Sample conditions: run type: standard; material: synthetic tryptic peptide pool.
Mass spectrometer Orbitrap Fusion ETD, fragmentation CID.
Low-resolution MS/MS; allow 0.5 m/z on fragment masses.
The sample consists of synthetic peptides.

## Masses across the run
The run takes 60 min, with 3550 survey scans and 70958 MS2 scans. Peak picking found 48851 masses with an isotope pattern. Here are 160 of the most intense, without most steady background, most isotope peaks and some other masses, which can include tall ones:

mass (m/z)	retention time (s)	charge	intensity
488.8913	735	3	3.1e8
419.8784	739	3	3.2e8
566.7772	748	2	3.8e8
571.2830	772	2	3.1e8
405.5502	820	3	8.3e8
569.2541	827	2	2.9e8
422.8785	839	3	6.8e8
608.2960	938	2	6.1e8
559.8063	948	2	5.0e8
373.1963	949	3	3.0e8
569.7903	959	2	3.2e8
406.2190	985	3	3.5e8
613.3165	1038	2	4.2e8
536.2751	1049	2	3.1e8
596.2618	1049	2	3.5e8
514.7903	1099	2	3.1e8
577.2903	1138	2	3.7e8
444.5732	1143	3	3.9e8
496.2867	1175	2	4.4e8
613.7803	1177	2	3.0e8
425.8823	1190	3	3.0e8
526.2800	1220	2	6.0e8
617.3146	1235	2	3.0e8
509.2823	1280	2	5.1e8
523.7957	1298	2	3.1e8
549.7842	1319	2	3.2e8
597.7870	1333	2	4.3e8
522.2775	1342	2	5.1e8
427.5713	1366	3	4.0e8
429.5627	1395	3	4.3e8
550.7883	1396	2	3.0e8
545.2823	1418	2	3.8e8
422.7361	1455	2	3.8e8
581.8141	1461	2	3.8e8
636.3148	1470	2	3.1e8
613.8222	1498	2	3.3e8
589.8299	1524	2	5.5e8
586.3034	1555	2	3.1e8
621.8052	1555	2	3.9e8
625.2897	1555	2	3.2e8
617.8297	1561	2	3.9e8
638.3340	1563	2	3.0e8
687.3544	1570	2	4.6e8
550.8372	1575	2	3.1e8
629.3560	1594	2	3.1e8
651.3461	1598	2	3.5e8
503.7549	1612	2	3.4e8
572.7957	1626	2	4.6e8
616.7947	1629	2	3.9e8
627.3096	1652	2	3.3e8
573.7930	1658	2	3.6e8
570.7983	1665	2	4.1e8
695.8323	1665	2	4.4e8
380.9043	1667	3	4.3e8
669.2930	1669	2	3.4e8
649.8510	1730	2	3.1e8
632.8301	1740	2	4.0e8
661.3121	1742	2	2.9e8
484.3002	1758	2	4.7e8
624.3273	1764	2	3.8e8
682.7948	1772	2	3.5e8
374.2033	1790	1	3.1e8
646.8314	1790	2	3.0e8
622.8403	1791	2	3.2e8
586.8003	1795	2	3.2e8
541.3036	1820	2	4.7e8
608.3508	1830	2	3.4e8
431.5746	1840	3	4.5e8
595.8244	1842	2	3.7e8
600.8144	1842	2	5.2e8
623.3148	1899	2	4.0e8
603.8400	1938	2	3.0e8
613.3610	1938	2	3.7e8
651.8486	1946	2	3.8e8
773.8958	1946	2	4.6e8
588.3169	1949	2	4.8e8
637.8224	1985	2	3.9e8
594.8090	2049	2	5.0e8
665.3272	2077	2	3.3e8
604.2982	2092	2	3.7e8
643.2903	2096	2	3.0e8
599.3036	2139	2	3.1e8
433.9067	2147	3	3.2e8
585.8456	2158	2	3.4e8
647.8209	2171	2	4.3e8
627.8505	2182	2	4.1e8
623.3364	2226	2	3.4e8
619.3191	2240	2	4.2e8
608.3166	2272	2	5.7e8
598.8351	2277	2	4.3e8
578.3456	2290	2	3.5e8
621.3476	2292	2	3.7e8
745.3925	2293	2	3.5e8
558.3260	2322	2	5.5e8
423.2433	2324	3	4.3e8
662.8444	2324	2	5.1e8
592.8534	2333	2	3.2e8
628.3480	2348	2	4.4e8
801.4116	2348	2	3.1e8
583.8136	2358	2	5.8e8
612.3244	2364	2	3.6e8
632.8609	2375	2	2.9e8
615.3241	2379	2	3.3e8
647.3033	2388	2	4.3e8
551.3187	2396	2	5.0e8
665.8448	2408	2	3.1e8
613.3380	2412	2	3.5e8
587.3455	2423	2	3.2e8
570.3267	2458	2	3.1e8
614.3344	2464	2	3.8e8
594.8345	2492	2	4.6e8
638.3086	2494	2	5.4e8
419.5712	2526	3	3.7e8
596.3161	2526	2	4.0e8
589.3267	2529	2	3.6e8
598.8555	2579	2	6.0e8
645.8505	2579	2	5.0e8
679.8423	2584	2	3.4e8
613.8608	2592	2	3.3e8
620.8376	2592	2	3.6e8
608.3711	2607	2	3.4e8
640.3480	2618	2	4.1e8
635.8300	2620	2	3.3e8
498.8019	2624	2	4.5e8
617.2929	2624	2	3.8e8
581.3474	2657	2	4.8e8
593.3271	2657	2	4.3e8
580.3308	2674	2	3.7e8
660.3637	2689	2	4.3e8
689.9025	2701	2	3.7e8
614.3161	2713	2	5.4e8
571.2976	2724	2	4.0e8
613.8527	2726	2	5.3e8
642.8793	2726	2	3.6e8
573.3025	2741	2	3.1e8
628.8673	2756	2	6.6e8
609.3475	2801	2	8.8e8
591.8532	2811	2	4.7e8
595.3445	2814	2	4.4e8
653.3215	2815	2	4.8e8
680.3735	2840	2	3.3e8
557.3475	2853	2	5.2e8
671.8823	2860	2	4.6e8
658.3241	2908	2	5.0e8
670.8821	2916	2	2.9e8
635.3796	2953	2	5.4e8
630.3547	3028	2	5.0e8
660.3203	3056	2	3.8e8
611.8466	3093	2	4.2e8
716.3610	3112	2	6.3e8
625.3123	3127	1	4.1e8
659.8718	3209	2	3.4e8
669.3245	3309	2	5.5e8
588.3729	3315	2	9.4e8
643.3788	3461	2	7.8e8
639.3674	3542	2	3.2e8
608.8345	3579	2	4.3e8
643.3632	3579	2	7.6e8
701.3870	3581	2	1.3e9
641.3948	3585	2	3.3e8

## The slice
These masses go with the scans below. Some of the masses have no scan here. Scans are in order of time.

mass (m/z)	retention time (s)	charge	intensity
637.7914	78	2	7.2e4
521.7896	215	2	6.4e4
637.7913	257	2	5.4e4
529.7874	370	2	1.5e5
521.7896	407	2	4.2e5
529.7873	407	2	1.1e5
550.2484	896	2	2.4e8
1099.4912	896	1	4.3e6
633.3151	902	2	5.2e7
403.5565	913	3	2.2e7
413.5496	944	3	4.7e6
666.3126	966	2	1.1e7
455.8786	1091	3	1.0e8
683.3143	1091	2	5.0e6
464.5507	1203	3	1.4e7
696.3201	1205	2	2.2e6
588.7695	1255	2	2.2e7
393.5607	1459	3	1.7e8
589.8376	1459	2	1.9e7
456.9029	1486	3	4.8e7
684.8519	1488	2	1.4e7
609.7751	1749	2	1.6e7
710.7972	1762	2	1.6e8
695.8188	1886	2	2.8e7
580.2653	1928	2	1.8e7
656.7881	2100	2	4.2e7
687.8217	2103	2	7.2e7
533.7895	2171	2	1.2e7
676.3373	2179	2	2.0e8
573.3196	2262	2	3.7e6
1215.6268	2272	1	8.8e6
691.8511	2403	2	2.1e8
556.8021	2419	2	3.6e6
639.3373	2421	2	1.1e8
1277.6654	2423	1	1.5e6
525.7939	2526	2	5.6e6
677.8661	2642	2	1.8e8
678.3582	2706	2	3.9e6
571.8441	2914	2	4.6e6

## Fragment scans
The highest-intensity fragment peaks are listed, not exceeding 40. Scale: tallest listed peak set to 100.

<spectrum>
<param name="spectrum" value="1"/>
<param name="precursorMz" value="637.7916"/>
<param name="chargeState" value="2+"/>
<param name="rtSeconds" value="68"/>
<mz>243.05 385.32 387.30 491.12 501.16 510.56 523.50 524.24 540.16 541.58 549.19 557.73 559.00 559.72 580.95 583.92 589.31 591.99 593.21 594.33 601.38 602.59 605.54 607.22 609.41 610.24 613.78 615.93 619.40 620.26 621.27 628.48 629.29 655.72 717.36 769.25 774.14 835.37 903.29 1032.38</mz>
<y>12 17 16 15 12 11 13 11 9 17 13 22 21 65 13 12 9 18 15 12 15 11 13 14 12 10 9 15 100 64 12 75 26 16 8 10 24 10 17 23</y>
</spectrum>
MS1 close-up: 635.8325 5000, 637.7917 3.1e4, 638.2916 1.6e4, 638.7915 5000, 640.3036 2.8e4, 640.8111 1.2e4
Candidates:
#1 LEEEGPESEQK 99%
Peak annotations: 243.05 b2, 491.12 y4, 501.16 b4, 540.16 b5-H2O, 620.26 y5, 621.27 y5 iso1, 628.48 precursor-H2O++, 717.36 y6, 774.14 y7, 903.29 y8, 1032.38 y9

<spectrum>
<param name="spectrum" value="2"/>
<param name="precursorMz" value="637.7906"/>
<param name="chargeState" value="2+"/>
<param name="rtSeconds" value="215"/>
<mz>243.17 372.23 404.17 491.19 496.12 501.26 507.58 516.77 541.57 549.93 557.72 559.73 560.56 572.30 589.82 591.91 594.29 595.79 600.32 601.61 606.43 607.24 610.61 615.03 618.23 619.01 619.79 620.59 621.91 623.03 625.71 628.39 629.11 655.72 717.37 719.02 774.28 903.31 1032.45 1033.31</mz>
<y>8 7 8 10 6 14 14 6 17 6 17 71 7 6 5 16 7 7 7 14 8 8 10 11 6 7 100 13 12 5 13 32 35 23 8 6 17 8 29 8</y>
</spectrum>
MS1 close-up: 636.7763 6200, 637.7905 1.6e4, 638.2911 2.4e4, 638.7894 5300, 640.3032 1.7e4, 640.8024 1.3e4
Same precursor as scan 1, but 2 min later. The peaks in common include that scan's b2, b4, y4, y6, y7, y8 and y9.
Candidates:
#1 LEEEGPESEQK 99%
Peak annotations: 243.17 b2, 372.23 b3, 404.17 y3, 491.19 y4, 501.26 b4, 516.77 y9++, 572.30 y10-H2O++, 629.11 precursor-H2O++, 717.37 y6, 774.28 y7, 903.31 y8, 1032.45 y9, 1033.31 y9 iso1

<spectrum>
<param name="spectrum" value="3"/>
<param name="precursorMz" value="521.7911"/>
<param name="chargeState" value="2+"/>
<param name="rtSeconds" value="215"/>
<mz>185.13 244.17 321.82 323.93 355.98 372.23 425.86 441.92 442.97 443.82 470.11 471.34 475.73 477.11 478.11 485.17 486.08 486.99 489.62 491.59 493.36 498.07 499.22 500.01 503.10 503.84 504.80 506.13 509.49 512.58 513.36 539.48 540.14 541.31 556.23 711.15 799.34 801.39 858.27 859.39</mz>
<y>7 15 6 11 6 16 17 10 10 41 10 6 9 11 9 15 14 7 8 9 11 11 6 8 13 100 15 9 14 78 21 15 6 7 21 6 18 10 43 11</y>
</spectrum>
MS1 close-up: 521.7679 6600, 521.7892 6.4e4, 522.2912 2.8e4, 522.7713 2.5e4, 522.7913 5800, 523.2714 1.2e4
Candidates:
#1 ALGNMALGAPK 99%
Peak annotations: 185.13 b2, 244.17 y2, 355.98 b4, 372.23 y4, 470.11 b5-NH3, 485.17 y5, 512.58 precursor-H2O++, 540.14 b6-H2O, 541.31 b6-NH3, 556.23 y6, 711.15 b8-NH3, 799.34 b9, 801.39 y8, 858.27 y9, 859.39 y9 iso1

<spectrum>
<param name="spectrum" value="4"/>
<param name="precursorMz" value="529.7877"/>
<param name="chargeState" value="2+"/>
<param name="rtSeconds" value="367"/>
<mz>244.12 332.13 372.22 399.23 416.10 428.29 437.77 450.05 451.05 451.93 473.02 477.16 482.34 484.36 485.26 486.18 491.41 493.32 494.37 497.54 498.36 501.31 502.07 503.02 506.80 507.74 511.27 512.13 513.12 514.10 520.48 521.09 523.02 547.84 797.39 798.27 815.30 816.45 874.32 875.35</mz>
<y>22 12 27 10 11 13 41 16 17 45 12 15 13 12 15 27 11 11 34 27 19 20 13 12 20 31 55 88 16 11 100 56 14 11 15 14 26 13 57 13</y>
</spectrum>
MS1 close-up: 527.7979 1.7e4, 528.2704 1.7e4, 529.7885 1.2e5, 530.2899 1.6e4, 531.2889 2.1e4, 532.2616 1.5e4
Relative to scan 3, the neutral mass is about 15.99 Da heavier. The peaks in common include that scan's y2, y4 and y5. Shifted by that mass: that scan's b9 to 815.30, y9 to 874.32.
Candidates:
#1 ALGNM[+15.9949]ALGAPK 99%
Peak annotations: 244.12 y2, 372.22 y4, 437.77 y9++, 485.26 y5, 486.18 b5-NH3, 494.37 y10++, 520.48 precursor-H2O++, 797.39 b9-H2O, 815.30 b9, 816.45 b9 iso1, 874.32 y9, 875.35 y9 iso1

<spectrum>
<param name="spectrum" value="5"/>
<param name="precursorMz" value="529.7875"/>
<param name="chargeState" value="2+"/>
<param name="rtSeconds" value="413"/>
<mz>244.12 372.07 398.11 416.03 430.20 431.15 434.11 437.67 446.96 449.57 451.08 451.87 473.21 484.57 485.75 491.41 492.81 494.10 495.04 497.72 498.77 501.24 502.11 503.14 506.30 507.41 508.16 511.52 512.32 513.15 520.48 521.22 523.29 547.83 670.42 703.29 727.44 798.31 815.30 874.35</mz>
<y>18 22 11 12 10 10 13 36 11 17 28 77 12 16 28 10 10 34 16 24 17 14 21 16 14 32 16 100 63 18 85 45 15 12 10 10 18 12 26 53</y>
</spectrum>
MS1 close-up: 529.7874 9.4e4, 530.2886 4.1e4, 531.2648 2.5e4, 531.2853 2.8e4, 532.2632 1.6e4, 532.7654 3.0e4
Same precursor as scan 4. Recurring here: scan 4's b9, y2, y4, y9, y9++ and y10++.
Candidates:
#1 ALGNM[+15.9949]ALGAPK 99%
Peak annotations: 244.12 y2, 372.07 y4, 437.67 y9++, 494.10 y10++, 520.48 precursor-H2O++, 703.29 y7, 798.31 b9-NH3, 815.30 b9, 874.35 y9

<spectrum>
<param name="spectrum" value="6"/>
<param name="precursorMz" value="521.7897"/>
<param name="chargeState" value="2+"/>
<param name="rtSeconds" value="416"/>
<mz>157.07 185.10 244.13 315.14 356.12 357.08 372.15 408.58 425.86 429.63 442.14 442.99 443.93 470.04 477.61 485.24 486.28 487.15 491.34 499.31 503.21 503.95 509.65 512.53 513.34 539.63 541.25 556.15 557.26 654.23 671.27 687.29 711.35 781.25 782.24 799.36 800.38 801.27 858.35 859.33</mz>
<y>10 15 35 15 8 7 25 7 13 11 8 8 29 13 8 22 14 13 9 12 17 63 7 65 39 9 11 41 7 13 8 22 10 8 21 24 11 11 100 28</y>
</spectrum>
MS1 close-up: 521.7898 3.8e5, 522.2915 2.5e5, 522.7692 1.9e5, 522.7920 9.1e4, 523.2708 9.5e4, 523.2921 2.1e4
The same precursor as scan 3, but 3 min later. The peaks in common include that scan's b4, b9, y2, y4, y5, y6, y8 and y9.
Candidates:
#1 ALGNMALGAPK 99%
Peak annotations: 157.07 a2, 185.10 b2, 244.13 y2, 315.14 y3, 356.12 b4, 372.15 y4, 429.63 y9++, 485.24 y5, 512.53 precursor-H2O++, 541.25 b6-NH3, 556.15 y6, 557.26 y6 iso1, 654.23 b7-NH3, 671.27 b7, 687.29 y7, 711.35 b8-NH3, 781.25 b9-H2O, 782.24 b9-NH3, 799.36 b9, 800.38 b9 iso1, 801.27 y8, 858.35 y9, 859.33 y9 iso1

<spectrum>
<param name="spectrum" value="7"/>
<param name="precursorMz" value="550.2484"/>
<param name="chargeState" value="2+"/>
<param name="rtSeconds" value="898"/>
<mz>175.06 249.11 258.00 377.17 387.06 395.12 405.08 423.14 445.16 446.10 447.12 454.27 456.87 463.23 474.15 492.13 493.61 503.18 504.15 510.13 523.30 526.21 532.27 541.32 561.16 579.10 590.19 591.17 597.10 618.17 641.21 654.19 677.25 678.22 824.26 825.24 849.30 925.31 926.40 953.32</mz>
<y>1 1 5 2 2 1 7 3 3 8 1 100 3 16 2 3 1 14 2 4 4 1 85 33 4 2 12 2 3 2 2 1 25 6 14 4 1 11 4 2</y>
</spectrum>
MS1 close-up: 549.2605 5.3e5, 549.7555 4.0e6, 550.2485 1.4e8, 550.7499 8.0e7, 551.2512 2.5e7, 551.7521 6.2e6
Candidates:
#1 SSTFSSGPSDK 99%
Peak annotations: 258.00 b3-H2O, 405.08 b4-H2O, 423.14 b4, 446.10 y4, 447.12 y4 iso1, 454.27 y9-H2O++, 463.23 y9++, 492.13 b5-H2O, 503.18 y5, 504.15 y5 iso1, 510.13 b5, 541.32 precursor-H2O++, 579.10 b6-H2O, 590.19 y6, 591.17 y6 iso1, 597.10 b6, 654.19 b7, 677.25 y7, 678.22 y7 iso1, 824.26 y8, 825.24 y8 iso1, 925.31 y9, 926.40 y9 iso1, 953.32 b10

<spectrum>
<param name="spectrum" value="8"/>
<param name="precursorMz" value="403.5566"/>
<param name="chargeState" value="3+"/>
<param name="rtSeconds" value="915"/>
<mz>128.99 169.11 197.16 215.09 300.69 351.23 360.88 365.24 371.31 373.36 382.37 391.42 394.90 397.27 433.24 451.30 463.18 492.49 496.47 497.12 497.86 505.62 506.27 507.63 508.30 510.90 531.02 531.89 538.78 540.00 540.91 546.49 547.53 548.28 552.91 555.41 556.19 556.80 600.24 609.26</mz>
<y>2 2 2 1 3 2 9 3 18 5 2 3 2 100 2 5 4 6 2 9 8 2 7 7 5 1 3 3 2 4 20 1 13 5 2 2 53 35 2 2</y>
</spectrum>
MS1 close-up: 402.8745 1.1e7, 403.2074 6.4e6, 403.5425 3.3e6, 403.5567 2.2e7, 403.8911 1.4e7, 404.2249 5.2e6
Candidates:
#1 PPLSITHC[+57.0215]RK 99%
Peak annotations: 300.69 y4++, 371.31 y9+++, 451.30 y7++, 463.18 y3, 507.63 y8++, 508.30 b5, 547.53 y9-H2O++, 556.19 y9++, 600.24 y4

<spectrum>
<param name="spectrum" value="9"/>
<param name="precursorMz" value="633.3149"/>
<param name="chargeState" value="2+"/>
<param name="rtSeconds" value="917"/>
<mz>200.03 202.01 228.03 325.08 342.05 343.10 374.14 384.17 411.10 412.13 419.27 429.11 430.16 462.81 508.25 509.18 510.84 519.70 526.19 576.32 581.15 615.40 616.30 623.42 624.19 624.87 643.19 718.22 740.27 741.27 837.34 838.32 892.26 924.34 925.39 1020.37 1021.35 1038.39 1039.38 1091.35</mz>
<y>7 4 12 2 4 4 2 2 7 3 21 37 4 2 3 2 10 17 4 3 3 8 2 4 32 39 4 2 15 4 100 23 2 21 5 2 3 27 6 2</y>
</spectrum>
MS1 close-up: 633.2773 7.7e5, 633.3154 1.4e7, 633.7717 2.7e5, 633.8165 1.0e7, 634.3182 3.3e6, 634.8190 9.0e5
Candidates:
#1 NINSPPPGDQAR 99%
Peak annotations: 200.03 a2, 228.03 b2, 325.08 b3-NH3, 342.05 b3, 374.14 y3, 411.10 b4-H2O, 419.27 y8++, 429.11 b4, 430.16 b4 iso1, 462.81 y9++, 508.25 b5-H2O, 509.18 b5-NH3, 510.84 y10-H2O++, 519.70 y10++, 526.19 b5, 576.32 y11++, 624.19 precursor-H2O++, 643.19 y6, 740.27 y7, 741.27 y7 iso1, 837.34 y8, 838.32 y8 iso1, 892.26 b9, 924.34 y9, 925.39 y9 iso1, 1021.35 y10-NH3, 1038.39 y10, 1039.38 y10 iso1, 1091.35 b11

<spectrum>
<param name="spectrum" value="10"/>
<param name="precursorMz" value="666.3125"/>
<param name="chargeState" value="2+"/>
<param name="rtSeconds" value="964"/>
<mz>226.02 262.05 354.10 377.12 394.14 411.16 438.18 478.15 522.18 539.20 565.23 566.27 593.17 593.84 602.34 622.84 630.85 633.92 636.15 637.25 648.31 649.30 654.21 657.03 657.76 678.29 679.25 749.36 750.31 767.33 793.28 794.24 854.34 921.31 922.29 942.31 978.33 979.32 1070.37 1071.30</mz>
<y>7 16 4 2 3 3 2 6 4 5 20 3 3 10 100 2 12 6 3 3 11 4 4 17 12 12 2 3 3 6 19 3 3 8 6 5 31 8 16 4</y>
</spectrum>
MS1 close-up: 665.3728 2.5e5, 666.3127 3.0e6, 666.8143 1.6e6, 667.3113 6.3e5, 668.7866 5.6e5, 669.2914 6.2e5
Candidates: no peptide assigned

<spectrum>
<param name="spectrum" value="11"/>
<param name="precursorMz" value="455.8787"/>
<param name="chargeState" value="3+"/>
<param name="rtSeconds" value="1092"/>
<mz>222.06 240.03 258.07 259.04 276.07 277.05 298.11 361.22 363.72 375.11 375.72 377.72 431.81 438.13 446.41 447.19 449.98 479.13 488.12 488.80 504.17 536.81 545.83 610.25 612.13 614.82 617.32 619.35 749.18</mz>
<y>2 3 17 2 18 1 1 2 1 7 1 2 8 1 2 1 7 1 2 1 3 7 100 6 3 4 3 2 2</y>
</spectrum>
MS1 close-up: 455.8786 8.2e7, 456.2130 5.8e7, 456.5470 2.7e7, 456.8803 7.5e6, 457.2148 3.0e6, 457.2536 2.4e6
Candidates:
#1 HC[+57.0215]QADHLLDEK 99%
Peak annotations: 258.07 y2-H2O, 276.07 y2, 375.11 b6++, 377.72 y6++, 431.81 b7++, 449.98 precursor-H2O+++, 504.17 y4, 536.81 b9-H2O++, 545.83 b9++, 610.25 b10++, 612.13 b5, 614.82 y10++, 617.32 y5, 749.18 b6

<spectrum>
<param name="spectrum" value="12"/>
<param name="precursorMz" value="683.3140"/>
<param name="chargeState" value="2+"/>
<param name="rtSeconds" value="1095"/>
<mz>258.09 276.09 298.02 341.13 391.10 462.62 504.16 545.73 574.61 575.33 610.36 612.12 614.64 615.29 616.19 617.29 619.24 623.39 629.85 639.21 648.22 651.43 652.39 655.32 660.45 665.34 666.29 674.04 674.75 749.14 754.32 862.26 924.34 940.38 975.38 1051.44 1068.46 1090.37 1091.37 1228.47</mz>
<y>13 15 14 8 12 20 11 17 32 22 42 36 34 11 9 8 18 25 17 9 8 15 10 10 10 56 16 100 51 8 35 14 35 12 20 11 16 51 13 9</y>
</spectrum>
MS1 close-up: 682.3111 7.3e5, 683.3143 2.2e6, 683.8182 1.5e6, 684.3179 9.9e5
Same neutral mass as scan 11, in a different charge state and at about the same time. The peaks in common include that scan's b5, b6, b9++, b10++, y2, y4 and y10++.
Candidates:
#1 HC[+57.0215]QADHLLDEK 99%
Peak annotations: 258.09 y2-H2O, 276.09 y2, 298.02 b2, 391.10 y3, 504.16 y4, 545.73 b9++, 610.36 b10++, 612.12 b5, 614.64 y10++, 674.04 precursor-H2O++, 749.14 b6, 754.32 y6, 862.26 b7, 940.38 y8, 975.38 b8, 1051.44 y9-NH3, 1068.46 y9, 1090.37 b9, 1091.37 b9 iso1, 1228.47 y10

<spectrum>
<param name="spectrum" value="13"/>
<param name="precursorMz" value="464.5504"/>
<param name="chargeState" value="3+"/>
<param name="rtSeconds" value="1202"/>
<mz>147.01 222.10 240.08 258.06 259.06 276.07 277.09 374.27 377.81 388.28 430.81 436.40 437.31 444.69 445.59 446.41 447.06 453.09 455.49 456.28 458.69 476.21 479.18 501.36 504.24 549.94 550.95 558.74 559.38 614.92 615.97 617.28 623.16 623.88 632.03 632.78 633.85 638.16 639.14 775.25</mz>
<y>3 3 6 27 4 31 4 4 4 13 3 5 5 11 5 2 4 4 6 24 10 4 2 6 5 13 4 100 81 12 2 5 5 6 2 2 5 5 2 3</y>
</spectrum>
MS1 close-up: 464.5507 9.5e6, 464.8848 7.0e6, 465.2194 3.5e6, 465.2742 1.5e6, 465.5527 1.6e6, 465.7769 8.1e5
Compared with scan 11, the neutral mass is about 26.02 Da heavier. Recurring here: scan 11's y2, y4, y5, y6++ and y10++. Shifted by that mass, divided by the ion's charge: scan 11's b5 to 638.16, b6 to 775.25, b6++ to 388.28, b7++ to 444.69, b9++ to 558.74.
Candidates:
#1 [+26.0157]-HC[+57.0215]QADHLLDEK 90%
Peak annotations: 147.01 y1, 258.06 y2-H2O, 276.07 y2, 377.81 y6++, 388.28 b6++, 444.69 b7++, 458.69 precursor-H2O+++, 501.36 b8++, 504.24 y4, 549.94 b9-H2O++, 558.74 b9++, 614.92 y10++, 617.28 y5, 638.16 b5, 639.14 b5 iso1, 775.25 b6

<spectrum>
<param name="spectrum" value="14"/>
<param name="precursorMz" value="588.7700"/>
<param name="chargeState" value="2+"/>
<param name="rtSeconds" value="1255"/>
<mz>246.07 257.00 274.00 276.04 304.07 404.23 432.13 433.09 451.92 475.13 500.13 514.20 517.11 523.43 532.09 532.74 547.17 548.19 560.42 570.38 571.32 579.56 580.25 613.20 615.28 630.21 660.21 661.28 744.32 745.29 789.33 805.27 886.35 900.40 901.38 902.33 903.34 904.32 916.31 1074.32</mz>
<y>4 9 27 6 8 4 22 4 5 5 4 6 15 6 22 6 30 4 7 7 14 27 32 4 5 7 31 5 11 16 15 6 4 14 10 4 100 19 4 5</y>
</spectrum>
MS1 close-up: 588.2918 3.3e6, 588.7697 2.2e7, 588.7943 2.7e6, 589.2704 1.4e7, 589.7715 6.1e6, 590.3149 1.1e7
Candidates:
#1 LC[+57.0215]NELDQER 99%
Peak annotations: 246.07 a2, 257.00 b2-NH3, 274.00 b2, 304.07 y2, 432.13 y3, 433.09 y3 iso1, 500.13 b4-NH3, 517.11 b4, 532.09 y8++, 547.17 y4, 548.19 y4 iso1, 579.56 precursor-H2O++, 613.20 b5-NH3, 630.21 b5, 660.21 y5, 661.28 y5 iso1, 745.29 b6, 789.33 y6, 886.35 y7-NH3, 903.34 y7, 904.32 y7 iso1

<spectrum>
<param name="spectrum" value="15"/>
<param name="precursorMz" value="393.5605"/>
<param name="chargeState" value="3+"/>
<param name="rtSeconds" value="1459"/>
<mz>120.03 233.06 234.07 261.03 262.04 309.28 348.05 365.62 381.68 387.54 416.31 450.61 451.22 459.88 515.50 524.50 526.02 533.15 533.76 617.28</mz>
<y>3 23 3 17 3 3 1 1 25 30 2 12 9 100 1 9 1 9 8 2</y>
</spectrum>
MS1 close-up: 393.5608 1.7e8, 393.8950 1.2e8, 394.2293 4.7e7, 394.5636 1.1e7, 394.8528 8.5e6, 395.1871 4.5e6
Candidates:
#1 LFSTLPVHHK 99%
Peak annotations: 120.03 imm F, 233.06 a2, 261.03 b2, 309.28 y5++, 348.05 b3, 387.54 precursor-H2O+++, 416.31 y7++, 450.61 y8-H2O++, 459.88 y8++, 524.50 y9-H2O++ or y9-NH3++, 533.15 y9++, 617.28 y5

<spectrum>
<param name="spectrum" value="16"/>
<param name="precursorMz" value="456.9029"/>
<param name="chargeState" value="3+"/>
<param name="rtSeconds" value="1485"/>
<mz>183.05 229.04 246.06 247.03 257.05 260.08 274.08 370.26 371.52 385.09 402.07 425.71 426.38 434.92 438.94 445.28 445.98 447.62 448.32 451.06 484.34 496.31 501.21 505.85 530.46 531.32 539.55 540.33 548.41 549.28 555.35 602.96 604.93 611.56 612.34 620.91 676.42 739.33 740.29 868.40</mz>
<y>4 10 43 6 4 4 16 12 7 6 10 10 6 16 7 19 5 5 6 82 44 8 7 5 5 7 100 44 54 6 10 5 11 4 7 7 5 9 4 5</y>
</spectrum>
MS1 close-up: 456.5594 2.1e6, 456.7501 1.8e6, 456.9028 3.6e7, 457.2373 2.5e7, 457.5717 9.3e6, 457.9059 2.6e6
Candidates:
#1 C[+57.0215]LQVENEHVLK 99%
Peak annotations: 246.06 a2, 260.08 y2, 274.08 b2, 370.26 y6++, 385.09 b3-NH3, 402.07 b3, 425.71 y7-H2O++, 434.92 y7++, 451.06 precursor-H2O+++, 484.34 y8++, 496.31 y4, 501.21 b4, 505.85 b8++, 548.41 y9++, 555.35 b9++, 604.93 y10++, 739.33 y6, 740.29 y6 iso1, 868.40 y7

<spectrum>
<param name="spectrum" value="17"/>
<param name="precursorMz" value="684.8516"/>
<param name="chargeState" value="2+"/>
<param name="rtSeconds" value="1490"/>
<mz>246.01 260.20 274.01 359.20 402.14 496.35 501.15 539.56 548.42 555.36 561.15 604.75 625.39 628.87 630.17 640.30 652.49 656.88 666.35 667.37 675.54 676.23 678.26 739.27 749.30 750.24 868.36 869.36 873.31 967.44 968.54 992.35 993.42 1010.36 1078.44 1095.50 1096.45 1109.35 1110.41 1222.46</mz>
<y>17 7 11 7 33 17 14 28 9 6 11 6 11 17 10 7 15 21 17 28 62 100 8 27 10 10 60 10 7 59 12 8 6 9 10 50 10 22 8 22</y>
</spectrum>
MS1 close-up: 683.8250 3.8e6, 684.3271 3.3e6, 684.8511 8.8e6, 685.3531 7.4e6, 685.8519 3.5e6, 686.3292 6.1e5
The same neutral mass as scan 16, in a different charge state and at about the same time. The peaks in common include that scan's b4, b9++, y2, y4, y6, y7, y9++ and y10++.
Candidates:
#1 C[+57.0215]LQVENEHVLK 99%
Peak annotations: 246.01 a2, 260.20 y2, 274.01 b2, 359.20 y3, 402.14 b3, 496.35 y4, 501.15 b4, 548.42 y9++, 555.36 b9++, 604.75 y10++, 625.39 y5, 630.17 b5, 676.23 precursor-H2O++, 739.27 y6, 868.36 y7, 869.36 y7 iso1, 873.31 b7, 967.44 y8, 968.54 y8 iso1, 992.35 b8-H2O, 1010.36 b8, 1078.44 y9-NH3, 1095.50 y9, 1096.45 y9 iso1, 1109.35 b9, 1110.41 b9 iso1, 1222.46 b10

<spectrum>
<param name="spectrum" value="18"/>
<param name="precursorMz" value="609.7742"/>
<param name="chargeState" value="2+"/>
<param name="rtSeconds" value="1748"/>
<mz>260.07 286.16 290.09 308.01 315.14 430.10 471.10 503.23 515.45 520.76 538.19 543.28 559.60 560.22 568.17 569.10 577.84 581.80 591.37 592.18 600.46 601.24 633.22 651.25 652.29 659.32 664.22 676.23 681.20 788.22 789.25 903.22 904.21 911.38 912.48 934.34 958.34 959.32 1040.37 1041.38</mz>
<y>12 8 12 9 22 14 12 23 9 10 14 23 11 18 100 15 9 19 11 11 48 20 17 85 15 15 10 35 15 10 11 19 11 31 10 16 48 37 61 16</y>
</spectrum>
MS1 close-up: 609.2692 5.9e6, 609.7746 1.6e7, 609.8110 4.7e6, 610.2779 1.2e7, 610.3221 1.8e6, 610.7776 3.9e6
Candidates:
#1 IHTGELPYEC[+57.0215] 98%
Peak annotations: 290.09 y2-H2O, 308.01 y2, 471.10 y3, 520.76 b9++, 538.19 b5, 568.17 y4, 569.10 y4 iso1, 600.46 precursor-H2O++, 633.22 b6-H2O, 651.25 b6, 652.29 b6 iso1, 681.20 y5, 911.38 b8, 912.48 b8 iso1, 1040.37 b9, 1041.38 b9 iso1

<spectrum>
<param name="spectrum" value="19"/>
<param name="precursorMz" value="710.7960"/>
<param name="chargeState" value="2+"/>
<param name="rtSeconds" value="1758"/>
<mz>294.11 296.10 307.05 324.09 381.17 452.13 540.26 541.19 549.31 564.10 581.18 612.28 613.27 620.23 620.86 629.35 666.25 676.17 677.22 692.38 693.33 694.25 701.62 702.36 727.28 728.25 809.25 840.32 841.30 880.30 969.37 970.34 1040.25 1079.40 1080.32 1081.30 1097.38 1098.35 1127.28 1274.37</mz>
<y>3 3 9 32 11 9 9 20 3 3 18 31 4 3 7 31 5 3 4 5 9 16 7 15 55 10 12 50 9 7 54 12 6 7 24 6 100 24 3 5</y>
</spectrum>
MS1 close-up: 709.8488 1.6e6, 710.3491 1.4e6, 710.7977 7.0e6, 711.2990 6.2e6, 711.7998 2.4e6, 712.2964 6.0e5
Candidates:
#1 YC[+57.0215]QELDAC[+57.0215]SFK 99%
Peak annotations: 294.11 y2, 296.10 a2, 307.05 b2-NH3 or y5++, 324.09 b2, 381.17 y3, 452.13 b3, 540.26 y9-H2O++, 541.19 y4, 549.31 y9++, 564.10 b4-NH3, 581.18 b4, 612.28 y5, 613.27 y5 iso1, 620.23 y10-H2O++, 629.35 y10++, 666.25 a5, 676.17 b5-H2O, 677.22 b5-NH3, 694.25 b5, 727.28 y6, 728.25 y6 iso1, 809.25 b6, 840.32 y7, 841.30 y7 iso1, 880.30 b7, 969.37 y8, 970.34 y8 iso1, 1040.25 b8, 1079.40 y9-H2O, 1097.38 y9, 1098.35 y9 iso1, 1127.28 b9, 1274.37 b10

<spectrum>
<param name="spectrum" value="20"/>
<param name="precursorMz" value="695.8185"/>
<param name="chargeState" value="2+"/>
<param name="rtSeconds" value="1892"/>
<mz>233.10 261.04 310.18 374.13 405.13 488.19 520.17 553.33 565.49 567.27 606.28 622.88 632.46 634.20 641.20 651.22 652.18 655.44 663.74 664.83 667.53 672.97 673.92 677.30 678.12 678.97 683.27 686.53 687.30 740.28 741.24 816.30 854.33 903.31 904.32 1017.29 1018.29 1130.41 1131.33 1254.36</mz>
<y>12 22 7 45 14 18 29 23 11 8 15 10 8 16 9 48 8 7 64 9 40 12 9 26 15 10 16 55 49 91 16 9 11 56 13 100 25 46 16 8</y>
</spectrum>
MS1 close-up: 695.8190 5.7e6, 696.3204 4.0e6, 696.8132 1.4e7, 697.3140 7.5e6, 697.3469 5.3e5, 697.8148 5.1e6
Candidates:
#1 M[+15.9949]LLNYGYDTER 99%
Peak annotations: 233.10 a2, 261.04 b2, 374.13 b3, 405.13 y3, 488.19 b4, 520.17 y4, 634.20 b5-NH3, 651.22 b5, 652.18 b5 iso1, 683.27 y5, 686.53 precursor-H2O++, 740.28 y6, 741.24 y6 iso1, 854.33 b7-NH3, 903.31 y7, 904.32 y7 iso1, 1017.29 y8, 1018.29 y8 iso1, 1130.41 y9, 1131.33 y9 iso1

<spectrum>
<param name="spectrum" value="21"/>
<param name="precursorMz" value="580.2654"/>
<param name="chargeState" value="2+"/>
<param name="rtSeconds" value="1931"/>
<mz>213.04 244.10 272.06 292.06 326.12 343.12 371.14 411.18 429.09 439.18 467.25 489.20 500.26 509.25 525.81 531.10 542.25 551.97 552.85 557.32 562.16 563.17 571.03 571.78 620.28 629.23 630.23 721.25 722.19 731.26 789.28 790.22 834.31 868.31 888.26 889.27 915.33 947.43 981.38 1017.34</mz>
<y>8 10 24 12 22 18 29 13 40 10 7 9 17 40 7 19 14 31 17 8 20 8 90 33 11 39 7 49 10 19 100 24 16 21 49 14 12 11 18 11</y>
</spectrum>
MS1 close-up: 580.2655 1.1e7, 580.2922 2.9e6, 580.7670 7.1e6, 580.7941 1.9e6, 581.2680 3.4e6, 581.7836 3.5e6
Candidates:
#1 AAEVC[+57.0215]SLHLC[+57.0215] 99%
Peak annotations: 244.10 a3, 272.06 b3, 292.06 y2, 343.12 a4, 371.14 b4, 411.18 y3-H2O, 429.09 y3, 500.26 y8-H2O++, 509.25 y8++, 531.10 b5, 542.25 y4, 571.03 precursor-H2O++, 629.23 y5, 630.23 y5 iso1, 731.26 b7, 789.28 y6, 790.22 y6 iso1, 868.31 b8, 888.26 y7, 889.27 y7 iso1, 981.38 b9, 1017.34 y8

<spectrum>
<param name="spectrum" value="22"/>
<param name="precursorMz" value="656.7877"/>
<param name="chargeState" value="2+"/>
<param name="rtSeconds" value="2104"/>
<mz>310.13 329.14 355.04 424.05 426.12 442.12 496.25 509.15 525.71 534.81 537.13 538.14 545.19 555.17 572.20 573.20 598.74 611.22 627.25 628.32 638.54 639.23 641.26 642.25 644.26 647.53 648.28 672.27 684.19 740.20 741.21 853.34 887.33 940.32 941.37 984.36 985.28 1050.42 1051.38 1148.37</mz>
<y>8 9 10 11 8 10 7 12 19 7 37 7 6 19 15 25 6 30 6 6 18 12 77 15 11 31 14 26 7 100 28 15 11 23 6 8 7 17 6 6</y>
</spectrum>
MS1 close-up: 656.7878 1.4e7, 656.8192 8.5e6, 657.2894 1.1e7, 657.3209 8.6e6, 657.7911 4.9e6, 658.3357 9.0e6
Candidates:
#1 EDQSIEDWYK 99%
Peak annotations: 310.13 y2, 355.04 b3-H2O, 442.12 b4-H2O, 496.25 y3, 525.71 y8-H2O++, 534.81 y8++, 545.19 a5, 555.17 b5-H2O, 573.20 b5, 611.22 y4, 647.53 precursor-H2O++, 684.19 b6-H2O, 740.20 y5, 741.21 y5 iso1, 853.34 y6, 940.32 y7, 941.37 y7 iso1, 1050.42 y8-H2O, 1148.37 b9-H2O

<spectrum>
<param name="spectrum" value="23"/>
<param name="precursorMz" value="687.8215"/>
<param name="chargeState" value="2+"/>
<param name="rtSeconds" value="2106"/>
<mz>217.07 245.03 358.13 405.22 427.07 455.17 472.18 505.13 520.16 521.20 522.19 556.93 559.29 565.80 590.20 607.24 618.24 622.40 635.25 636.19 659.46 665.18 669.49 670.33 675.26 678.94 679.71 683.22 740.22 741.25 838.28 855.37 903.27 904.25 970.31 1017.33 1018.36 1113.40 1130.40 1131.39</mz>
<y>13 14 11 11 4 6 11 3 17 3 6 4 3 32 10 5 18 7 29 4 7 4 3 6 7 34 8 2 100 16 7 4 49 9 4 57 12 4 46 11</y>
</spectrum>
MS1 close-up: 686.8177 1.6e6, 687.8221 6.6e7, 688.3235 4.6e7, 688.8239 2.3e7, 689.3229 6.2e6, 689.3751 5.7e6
Relative to scan 20, the neutral mass is about 15.99 Da lighter. Recurring here: that scan's y3, y4, y5, y6, y7, y8 and y9. Moved by the same mass: scan 20's b2 to 245.03, b3 to 358.13, b4 to 472.18, b5 to 635.25.
Candidates:
#1 MLLNYGYDTER 99%
Peak annotations: 217.07 a2, 245.03 b2, 358.13 b3, 405.22 y3, 455.17 b4-NH3, 472.18 b4, 520.16 y4, 521.20 y4 iso1, 565.80 y9++, 607.24 a5, 618.24 b5-NH3, 622.40 y10++, 635.25 b5, 636.19 b5 iso1, 665.18 y5-H2O, 675.26 b6-NH3, 678.94 precursor-H2O++, 683.22 y5, 740.22 y6, 741.25 y6 iso1, 838.28 b7-NH3, 855.37 b7, 903.27 y7, 904.25 y7 iso1, 970.31 b8, 1017.33 y8, 1018.36 y8 iso1, 1113.40 y9-NH3, 1130.40 y9, 1131.39 y9 iso1

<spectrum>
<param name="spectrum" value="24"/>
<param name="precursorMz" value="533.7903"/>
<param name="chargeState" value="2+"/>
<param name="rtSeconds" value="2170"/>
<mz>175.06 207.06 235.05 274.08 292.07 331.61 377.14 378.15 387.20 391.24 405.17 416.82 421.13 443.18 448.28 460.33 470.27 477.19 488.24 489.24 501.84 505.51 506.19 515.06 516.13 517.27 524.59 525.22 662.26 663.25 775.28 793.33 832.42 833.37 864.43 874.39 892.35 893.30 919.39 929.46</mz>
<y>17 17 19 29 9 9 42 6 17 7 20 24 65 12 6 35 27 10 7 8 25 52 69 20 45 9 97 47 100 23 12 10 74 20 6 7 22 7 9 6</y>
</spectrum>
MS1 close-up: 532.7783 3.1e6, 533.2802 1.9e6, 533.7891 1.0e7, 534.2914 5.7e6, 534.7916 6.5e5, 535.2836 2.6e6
Candidates:
#1 FSGIQM[+15.9949]LVR 99%
Peak annotations: 175.06 y1, 207.06 a2, 235.05 b2, 274.08 y2 or b3-H2O, 292.07 b3, 331.61 y5++, 387.20 y3, 405.17 b4, 416.82 y7++, 460.33 y8++, 524.59 precursor-H2O++, 662.26 y5, 775.28 b7-H2O or y6, 793.33 b7, 832.42 y7, 833.37 y7 iso1, 864.43 a8, 874.39 b8-H2O, 892.35 b8, 893.30 b8 iso1, 919.39 y8

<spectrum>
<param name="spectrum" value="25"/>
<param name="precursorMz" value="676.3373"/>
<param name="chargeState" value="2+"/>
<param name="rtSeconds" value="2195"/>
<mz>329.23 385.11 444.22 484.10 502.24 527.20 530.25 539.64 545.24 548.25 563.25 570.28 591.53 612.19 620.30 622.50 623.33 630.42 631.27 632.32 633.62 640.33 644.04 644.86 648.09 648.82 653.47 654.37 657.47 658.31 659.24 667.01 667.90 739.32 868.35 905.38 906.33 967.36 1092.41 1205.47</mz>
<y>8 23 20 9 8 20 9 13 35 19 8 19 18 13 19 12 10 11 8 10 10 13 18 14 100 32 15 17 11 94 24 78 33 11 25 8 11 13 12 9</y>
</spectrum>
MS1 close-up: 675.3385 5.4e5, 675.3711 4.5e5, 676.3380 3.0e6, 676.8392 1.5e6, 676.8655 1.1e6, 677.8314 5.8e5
Against scan 16, the neutral mass is about 17.03 Da lighter. The peaks in common include that scan's y6, y7 and y9++. Shifted by that mass: scan 16's b3 to 385.11, b4 to 484.10.
Candidates:
#1 C[+39.9949]LQVENEHVLK 75%
Peak annotations: 385.11 b3, 484.10 b4, 548.25 y9++, 667.01 precursor-H2O++, 739.32 y6, 868.35 y7, 967.36 y8, 1092.41 b9, 1205.47 b10

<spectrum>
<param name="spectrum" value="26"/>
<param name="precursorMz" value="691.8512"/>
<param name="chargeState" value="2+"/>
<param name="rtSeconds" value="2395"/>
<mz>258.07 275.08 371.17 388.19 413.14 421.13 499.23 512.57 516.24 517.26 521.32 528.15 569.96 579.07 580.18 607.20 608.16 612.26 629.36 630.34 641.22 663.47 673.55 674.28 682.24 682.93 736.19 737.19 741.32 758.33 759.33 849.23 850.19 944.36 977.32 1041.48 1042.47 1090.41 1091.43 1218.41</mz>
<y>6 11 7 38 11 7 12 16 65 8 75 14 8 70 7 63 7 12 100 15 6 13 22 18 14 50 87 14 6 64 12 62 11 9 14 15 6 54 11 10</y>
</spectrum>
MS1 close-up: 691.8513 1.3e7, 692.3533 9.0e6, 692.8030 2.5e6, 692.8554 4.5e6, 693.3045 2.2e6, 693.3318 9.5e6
Candidates:
#1 EPDPWELQLQK 99%
Peak annotations: 258.07 y2-NH3, 275.08 y2, 371.17 y3-NH3, 388.19 y3, 421.13 b4-H2O, 499.23 y4-NH3, 516.24 y4, 517.26 y4 iso1, 521.32 y8++, 569.96 y9-H2O++, 579.07 y9++, 607.20 b5-H2O, 612.26 y5-NH3, 629.36 y5, 630.34 y5 iso1, 682.93 precursor-H2O++, 736.19 b6-H2O, 737.19 b6-H2O iso1, 741.32 y6-NH3, 758.33 y6, 759.33 y6 iso1, 849.23 b7-H2O, 850.19 b7-H2O iso1, 944.36 y7, 977.32 b8-H2O, 1041.48 y8, 1042.47 y8 iso1, 1090.41 b9-H2O, 1218.41 b10-H2O

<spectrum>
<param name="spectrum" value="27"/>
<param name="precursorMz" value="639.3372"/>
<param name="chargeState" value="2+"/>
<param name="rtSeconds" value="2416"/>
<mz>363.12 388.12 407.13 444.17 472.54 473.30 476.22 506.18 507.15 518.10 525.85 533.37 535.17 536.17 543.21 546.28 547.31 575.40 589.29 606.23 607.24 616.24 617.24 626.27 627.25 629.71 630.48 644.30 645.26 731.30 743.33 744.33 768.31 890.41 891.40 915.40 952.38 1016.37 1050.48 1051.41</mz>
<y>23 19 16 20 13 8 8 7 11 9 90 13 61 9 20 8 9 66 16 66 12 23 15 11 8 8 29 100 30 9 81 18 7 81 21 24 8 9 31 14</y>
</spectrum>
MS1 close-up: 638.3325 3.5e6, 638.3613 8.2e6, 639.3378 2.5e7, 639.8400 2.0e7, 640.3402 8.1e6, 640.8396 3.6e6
Candidates:
#1 GAVC[+57.0215]FVPALTSR 99%
Peak annotations: 363.12 y3, 388.12 b4, 476.22 y4, 507.15 a5, 525.85 y9++, 535.17 b5, 536.17 b5 iso1, 547.31 y5, 575.40 y10++, 616.24 b6-H2O, 626.27 y6-H2O, 630.48 precursor-H2O++, 644.30 y6, 645.26 y6 iso1, 731.30 b7, 743.33 y7, 744.33 y7 iso1, 890.41 y8, 891.40 y8 iso1, 915.40 b9, 1016.37 b10, 1050.48 y9, 1051.41 y9 iso1

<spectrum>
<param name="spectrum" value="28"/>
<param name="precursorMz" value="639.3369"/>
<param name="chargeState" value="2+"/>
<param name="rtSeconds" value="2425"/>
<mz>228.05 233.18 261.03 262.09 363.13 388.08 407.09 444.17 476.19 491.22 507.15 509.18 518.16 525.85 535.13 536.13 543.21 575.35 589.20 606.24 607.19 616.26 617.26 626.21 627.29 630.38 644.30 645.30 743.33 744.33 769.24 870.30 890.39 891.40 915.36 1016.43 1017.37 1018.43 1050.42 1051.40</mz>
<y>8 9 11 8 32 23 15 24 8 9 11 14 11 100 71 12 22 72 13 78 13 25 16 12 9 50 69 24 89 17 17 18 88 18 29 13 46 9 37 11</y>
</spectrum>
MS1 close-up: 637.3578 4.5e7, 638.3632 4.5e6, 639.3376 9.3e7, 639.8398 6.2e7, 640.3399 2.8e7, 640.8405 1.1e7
The same precursor as scan 27 and at about the same time. The peaks in common include scan 27's y3, y4, y6, y7, y8, y9, y9++ and y10++.
Candidates:
#1 GAVC[+57.0215]FVPALTSR 99%
Peak annotations: 228.05 b3, 262.09 y2, 363.13 y3, 388.08 b4, 476.19 y4, 507.15 a5, 525.85 y9++, 535.13 b5, 536.13 b5 iso1, 575.35 y10++, 616.26 b6-H2O, 630.38 precursor-H2O++, 644.30 y6, 645.30 y6 iso1, 743.33 y7, 744.33 y7 iso1, 890.39 y8, 891.40 y8 iso1, 915.36 b9, 1016.43 b10, 1050.42 y9, 1051.40 y9 iso1

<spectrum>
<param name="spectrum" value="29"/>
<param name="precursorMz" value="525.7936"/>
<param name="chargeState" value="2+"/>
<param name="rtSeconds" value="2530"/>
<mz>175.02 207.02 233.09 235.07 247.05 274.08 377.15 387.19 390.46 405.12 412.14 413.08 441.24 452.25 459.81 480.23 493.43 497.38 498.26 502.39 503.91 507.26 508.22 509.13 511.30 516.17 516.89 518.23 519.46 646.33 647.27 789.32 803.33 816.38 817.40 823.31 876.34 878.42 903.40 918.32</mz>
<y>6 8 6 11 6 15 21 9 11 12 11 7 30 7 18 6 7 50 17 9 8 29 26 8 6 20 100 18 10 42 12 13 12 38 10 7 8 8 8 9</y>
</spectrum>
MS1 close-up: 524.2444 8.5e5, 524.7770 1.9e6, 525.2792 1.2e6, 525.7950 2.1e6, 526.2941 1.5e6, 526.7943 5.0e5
Relative to scan 24, this peptide measures about 15.99 Da lighter. Shared peaks include that scan's b2, b4, y1 and y3. Moved by the same mass, divided by the ion's charge: that scan's b8 to 876.34, y5 to 646.33, y7 to 816.38, y8 to 903.40, y8++ to 452.25.
Candidates:
#1 FSGIQMLVR 99%
Peak annotations: 175.02 y1, 207.02 a2, 235.07 b2, 274.08 y2 or b3-H2O, 377.15 a4, 387.19 y3, 405.12 b4, 452.25 y8++, 516.17 b5-NH3, 516.89 precursor-H2O++, 518.23 y4, 646.33 y5, 647.27 y5 iso1, 816.38 y7, 817.40 y7 iso1, 876.34 b8, 903.40 y8

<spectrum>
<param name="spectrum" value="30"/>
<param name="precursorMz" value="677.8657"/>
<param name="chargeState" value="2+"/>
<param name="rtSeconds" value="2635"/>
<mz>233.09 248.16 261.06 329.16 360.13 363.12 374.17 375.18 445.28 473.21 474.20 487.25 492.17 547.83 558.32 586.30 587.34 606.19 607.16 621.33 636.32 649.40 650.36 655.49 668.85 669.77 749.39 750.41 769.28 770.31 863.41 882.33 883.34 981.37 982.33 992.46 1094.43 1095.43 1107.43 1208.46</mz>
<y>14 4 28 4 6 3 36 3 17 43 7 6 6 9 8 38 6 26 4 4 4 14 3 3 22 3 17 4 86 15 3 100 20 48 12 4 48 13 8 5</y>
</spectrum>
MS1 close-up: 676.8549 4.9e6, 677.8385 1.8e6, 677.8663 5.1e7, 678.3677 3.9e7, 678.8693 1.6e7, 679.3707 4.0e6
Candidates:
#1 IFLVIYNEDTK 99%
Peak annotations: 233.09 a2, 248.16 y2, 261.06 b2, 363.12 y3, 374.17 b3, 375.18 b3 iso1, 445.28 a4, 473.21 b4, 492.17 y4, 547.83 y9++, 558.32 a5, 586.30 b5, 587.34 b5 iso1, 606.19 y5, 607.16 y5 iso1, 621.33 y10++, 668.85 precursor-H2O++, 749.39 b6, 750.41 b6 iso1, 769.28 y6, 770.31 y6 iso1, 863.41 b7, 882.33 y7, 883.34 y7 iso1, 981.37 y8, 982.33 y8 iso1, 992.46 b8, 1094.43 y9, 1095.43 y9 iso1, 1107.43 b9, 1208.46 b10

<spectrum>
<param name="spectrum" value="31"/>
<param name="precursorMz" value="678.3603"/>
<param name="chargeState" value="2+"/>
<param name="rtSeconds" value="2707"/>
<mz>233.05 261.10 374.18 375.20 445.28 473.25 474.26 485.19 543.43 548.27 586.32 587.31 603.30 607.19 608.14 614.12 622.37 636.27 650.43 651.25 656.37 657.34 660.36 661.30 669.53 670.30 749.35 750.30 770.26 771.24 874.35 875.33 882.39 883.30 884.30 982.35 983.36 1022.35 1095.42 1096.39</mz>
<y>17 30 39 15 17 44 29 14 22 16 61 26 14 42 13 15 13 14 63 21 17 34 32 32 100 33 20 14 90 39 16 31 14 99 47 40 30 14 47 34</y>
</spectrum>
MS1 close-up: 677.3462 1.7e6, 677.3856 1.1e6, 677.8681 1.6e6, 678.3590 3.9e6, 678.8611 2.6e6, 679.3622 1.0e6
Relative to scan 30, the neutral mass is about 0.99 Da heavier. Recurring here: scan 30's b2, b3, b4, b5, b6 and y9++.
Candidates:
#1 IFLVIYN[+0.9840]EDTK 95%
Peak annotations: 233.05 a2, 261.10 b2, 374.18 b3, 445.28 a4, 473.25 b4, 548.27 y9++, 586.32 b5, 587.31 b5 iso1, 607.19 y5, 608.14 y5 iso1, 669.53 precursor-H2O++, 749.35 b6, 770.26 y6, 771.24 y6 iso1, 883.30 y7, 884.30 y7 iso1, 982.35 y8, 983.36 y8 iso1, 1095.42 y9, 1096.39 y9 iso1

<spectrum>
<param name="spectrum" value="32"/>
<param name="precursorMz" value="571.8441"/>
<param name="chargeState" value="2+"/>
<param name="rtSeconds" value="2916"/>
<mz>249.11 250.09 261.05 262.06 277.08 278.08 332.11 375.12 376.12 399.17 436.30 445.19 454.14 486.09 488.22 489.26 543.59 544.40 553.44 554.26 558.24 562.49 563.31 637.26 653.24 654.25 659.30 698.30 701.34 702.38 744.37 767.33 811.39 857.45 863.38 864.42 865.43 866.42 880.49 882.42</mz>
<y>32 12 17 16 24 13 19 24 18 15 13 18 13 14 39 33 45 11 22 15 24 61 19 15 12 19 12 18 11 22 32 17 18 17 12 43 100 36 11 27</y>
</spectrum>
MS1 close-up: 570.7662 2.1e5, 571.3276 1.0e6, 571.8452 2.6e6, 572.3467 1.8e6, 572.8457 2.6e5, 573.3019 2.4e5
Candidates:
#1 GDIISVIIANK 99%
Peak annotations: 261.05 y2, 332.11 y3, 399.17 b4, 445.19 y4, 486.09 b5, 543.59 y10++, 558.24 y5, 562.49 precursor-H2O++, 698.30 b7, 744.37 y7, 811.39 b8, 857.45 y8, 864.42 b9-H2O, 882.42 b9

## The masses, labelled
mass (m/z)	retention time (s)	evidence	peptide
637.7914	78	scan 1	LEEEGPESEQK
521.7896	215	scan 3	ALGNMALGAPK
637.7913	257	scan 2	LEEEGPESEQK
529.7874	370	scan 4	ALGNM[+15.9949]ALGAPK
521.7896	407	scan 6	ALGNMALGAPK
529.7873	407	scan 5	ALGNM[+15.9949]ALGAPK
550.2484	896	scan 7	SSTFSSGPSDK
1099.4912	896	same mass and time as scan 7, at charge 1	SSTFSSGPSDK
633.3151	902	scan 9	NINSPPPGDQAR
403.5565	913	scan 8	PPLSITHC[+57.0215]RK
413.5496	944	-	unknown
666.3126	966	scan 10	unknown
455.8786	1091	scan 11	HC[+57.0215]QADHLLDEK
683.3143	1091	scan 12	HC[+57.0215]QADHLLDEK
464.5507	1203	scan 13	[+26.0157]-HC[+57.0215]QADHLLDEK
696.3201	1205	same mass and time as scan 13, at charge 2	[+26.0157]-HC[+57.0215]QADHLLDEK
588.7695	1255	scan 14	LC[+57.0215]NELDQER
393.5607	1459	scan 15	LFSTLPVHHK
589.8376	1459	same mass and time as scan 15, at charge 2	LFSTLPVHHK
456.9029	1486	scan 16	C[+57.0215]LQVENEHVLK
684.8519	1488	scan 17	C[+57.0215]LQVENEHVLK
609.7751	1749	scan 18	IHTGELPYEC[+57.0215]
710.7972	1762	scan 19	YC[+57.0215]QELDAC[+57.0215]SFK
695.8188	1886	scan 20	M[+15.9949]LLNYGYDTER
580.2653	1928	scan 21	AAEVC[+57.0215]SLHLC[+57.0215]
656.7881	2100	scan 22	EDQSIEDWYK
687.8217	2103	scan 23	MLLNYGYDTER
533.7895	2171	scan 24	FSGIQM[+15.9949]LVR
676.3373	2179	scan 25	C[+39.9949]LQVENEHVLK (uncertain)
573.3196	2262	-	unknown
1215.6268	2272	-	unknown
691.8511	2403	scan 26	EPDPWELQLQK
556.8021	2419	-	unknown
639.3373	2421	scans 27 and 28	GAVC[+57.0215]FVPALTSR
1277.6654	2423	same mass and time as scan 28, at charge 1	GAVC[+57.0215]FVPALTSR
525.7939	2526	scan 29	FSGIQMLVR
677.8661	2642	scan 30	IFLVIYNEDTK
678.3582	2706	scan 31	IFLVIYN[+0.9840]EDTK
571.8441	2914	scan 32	GDIISVIIANK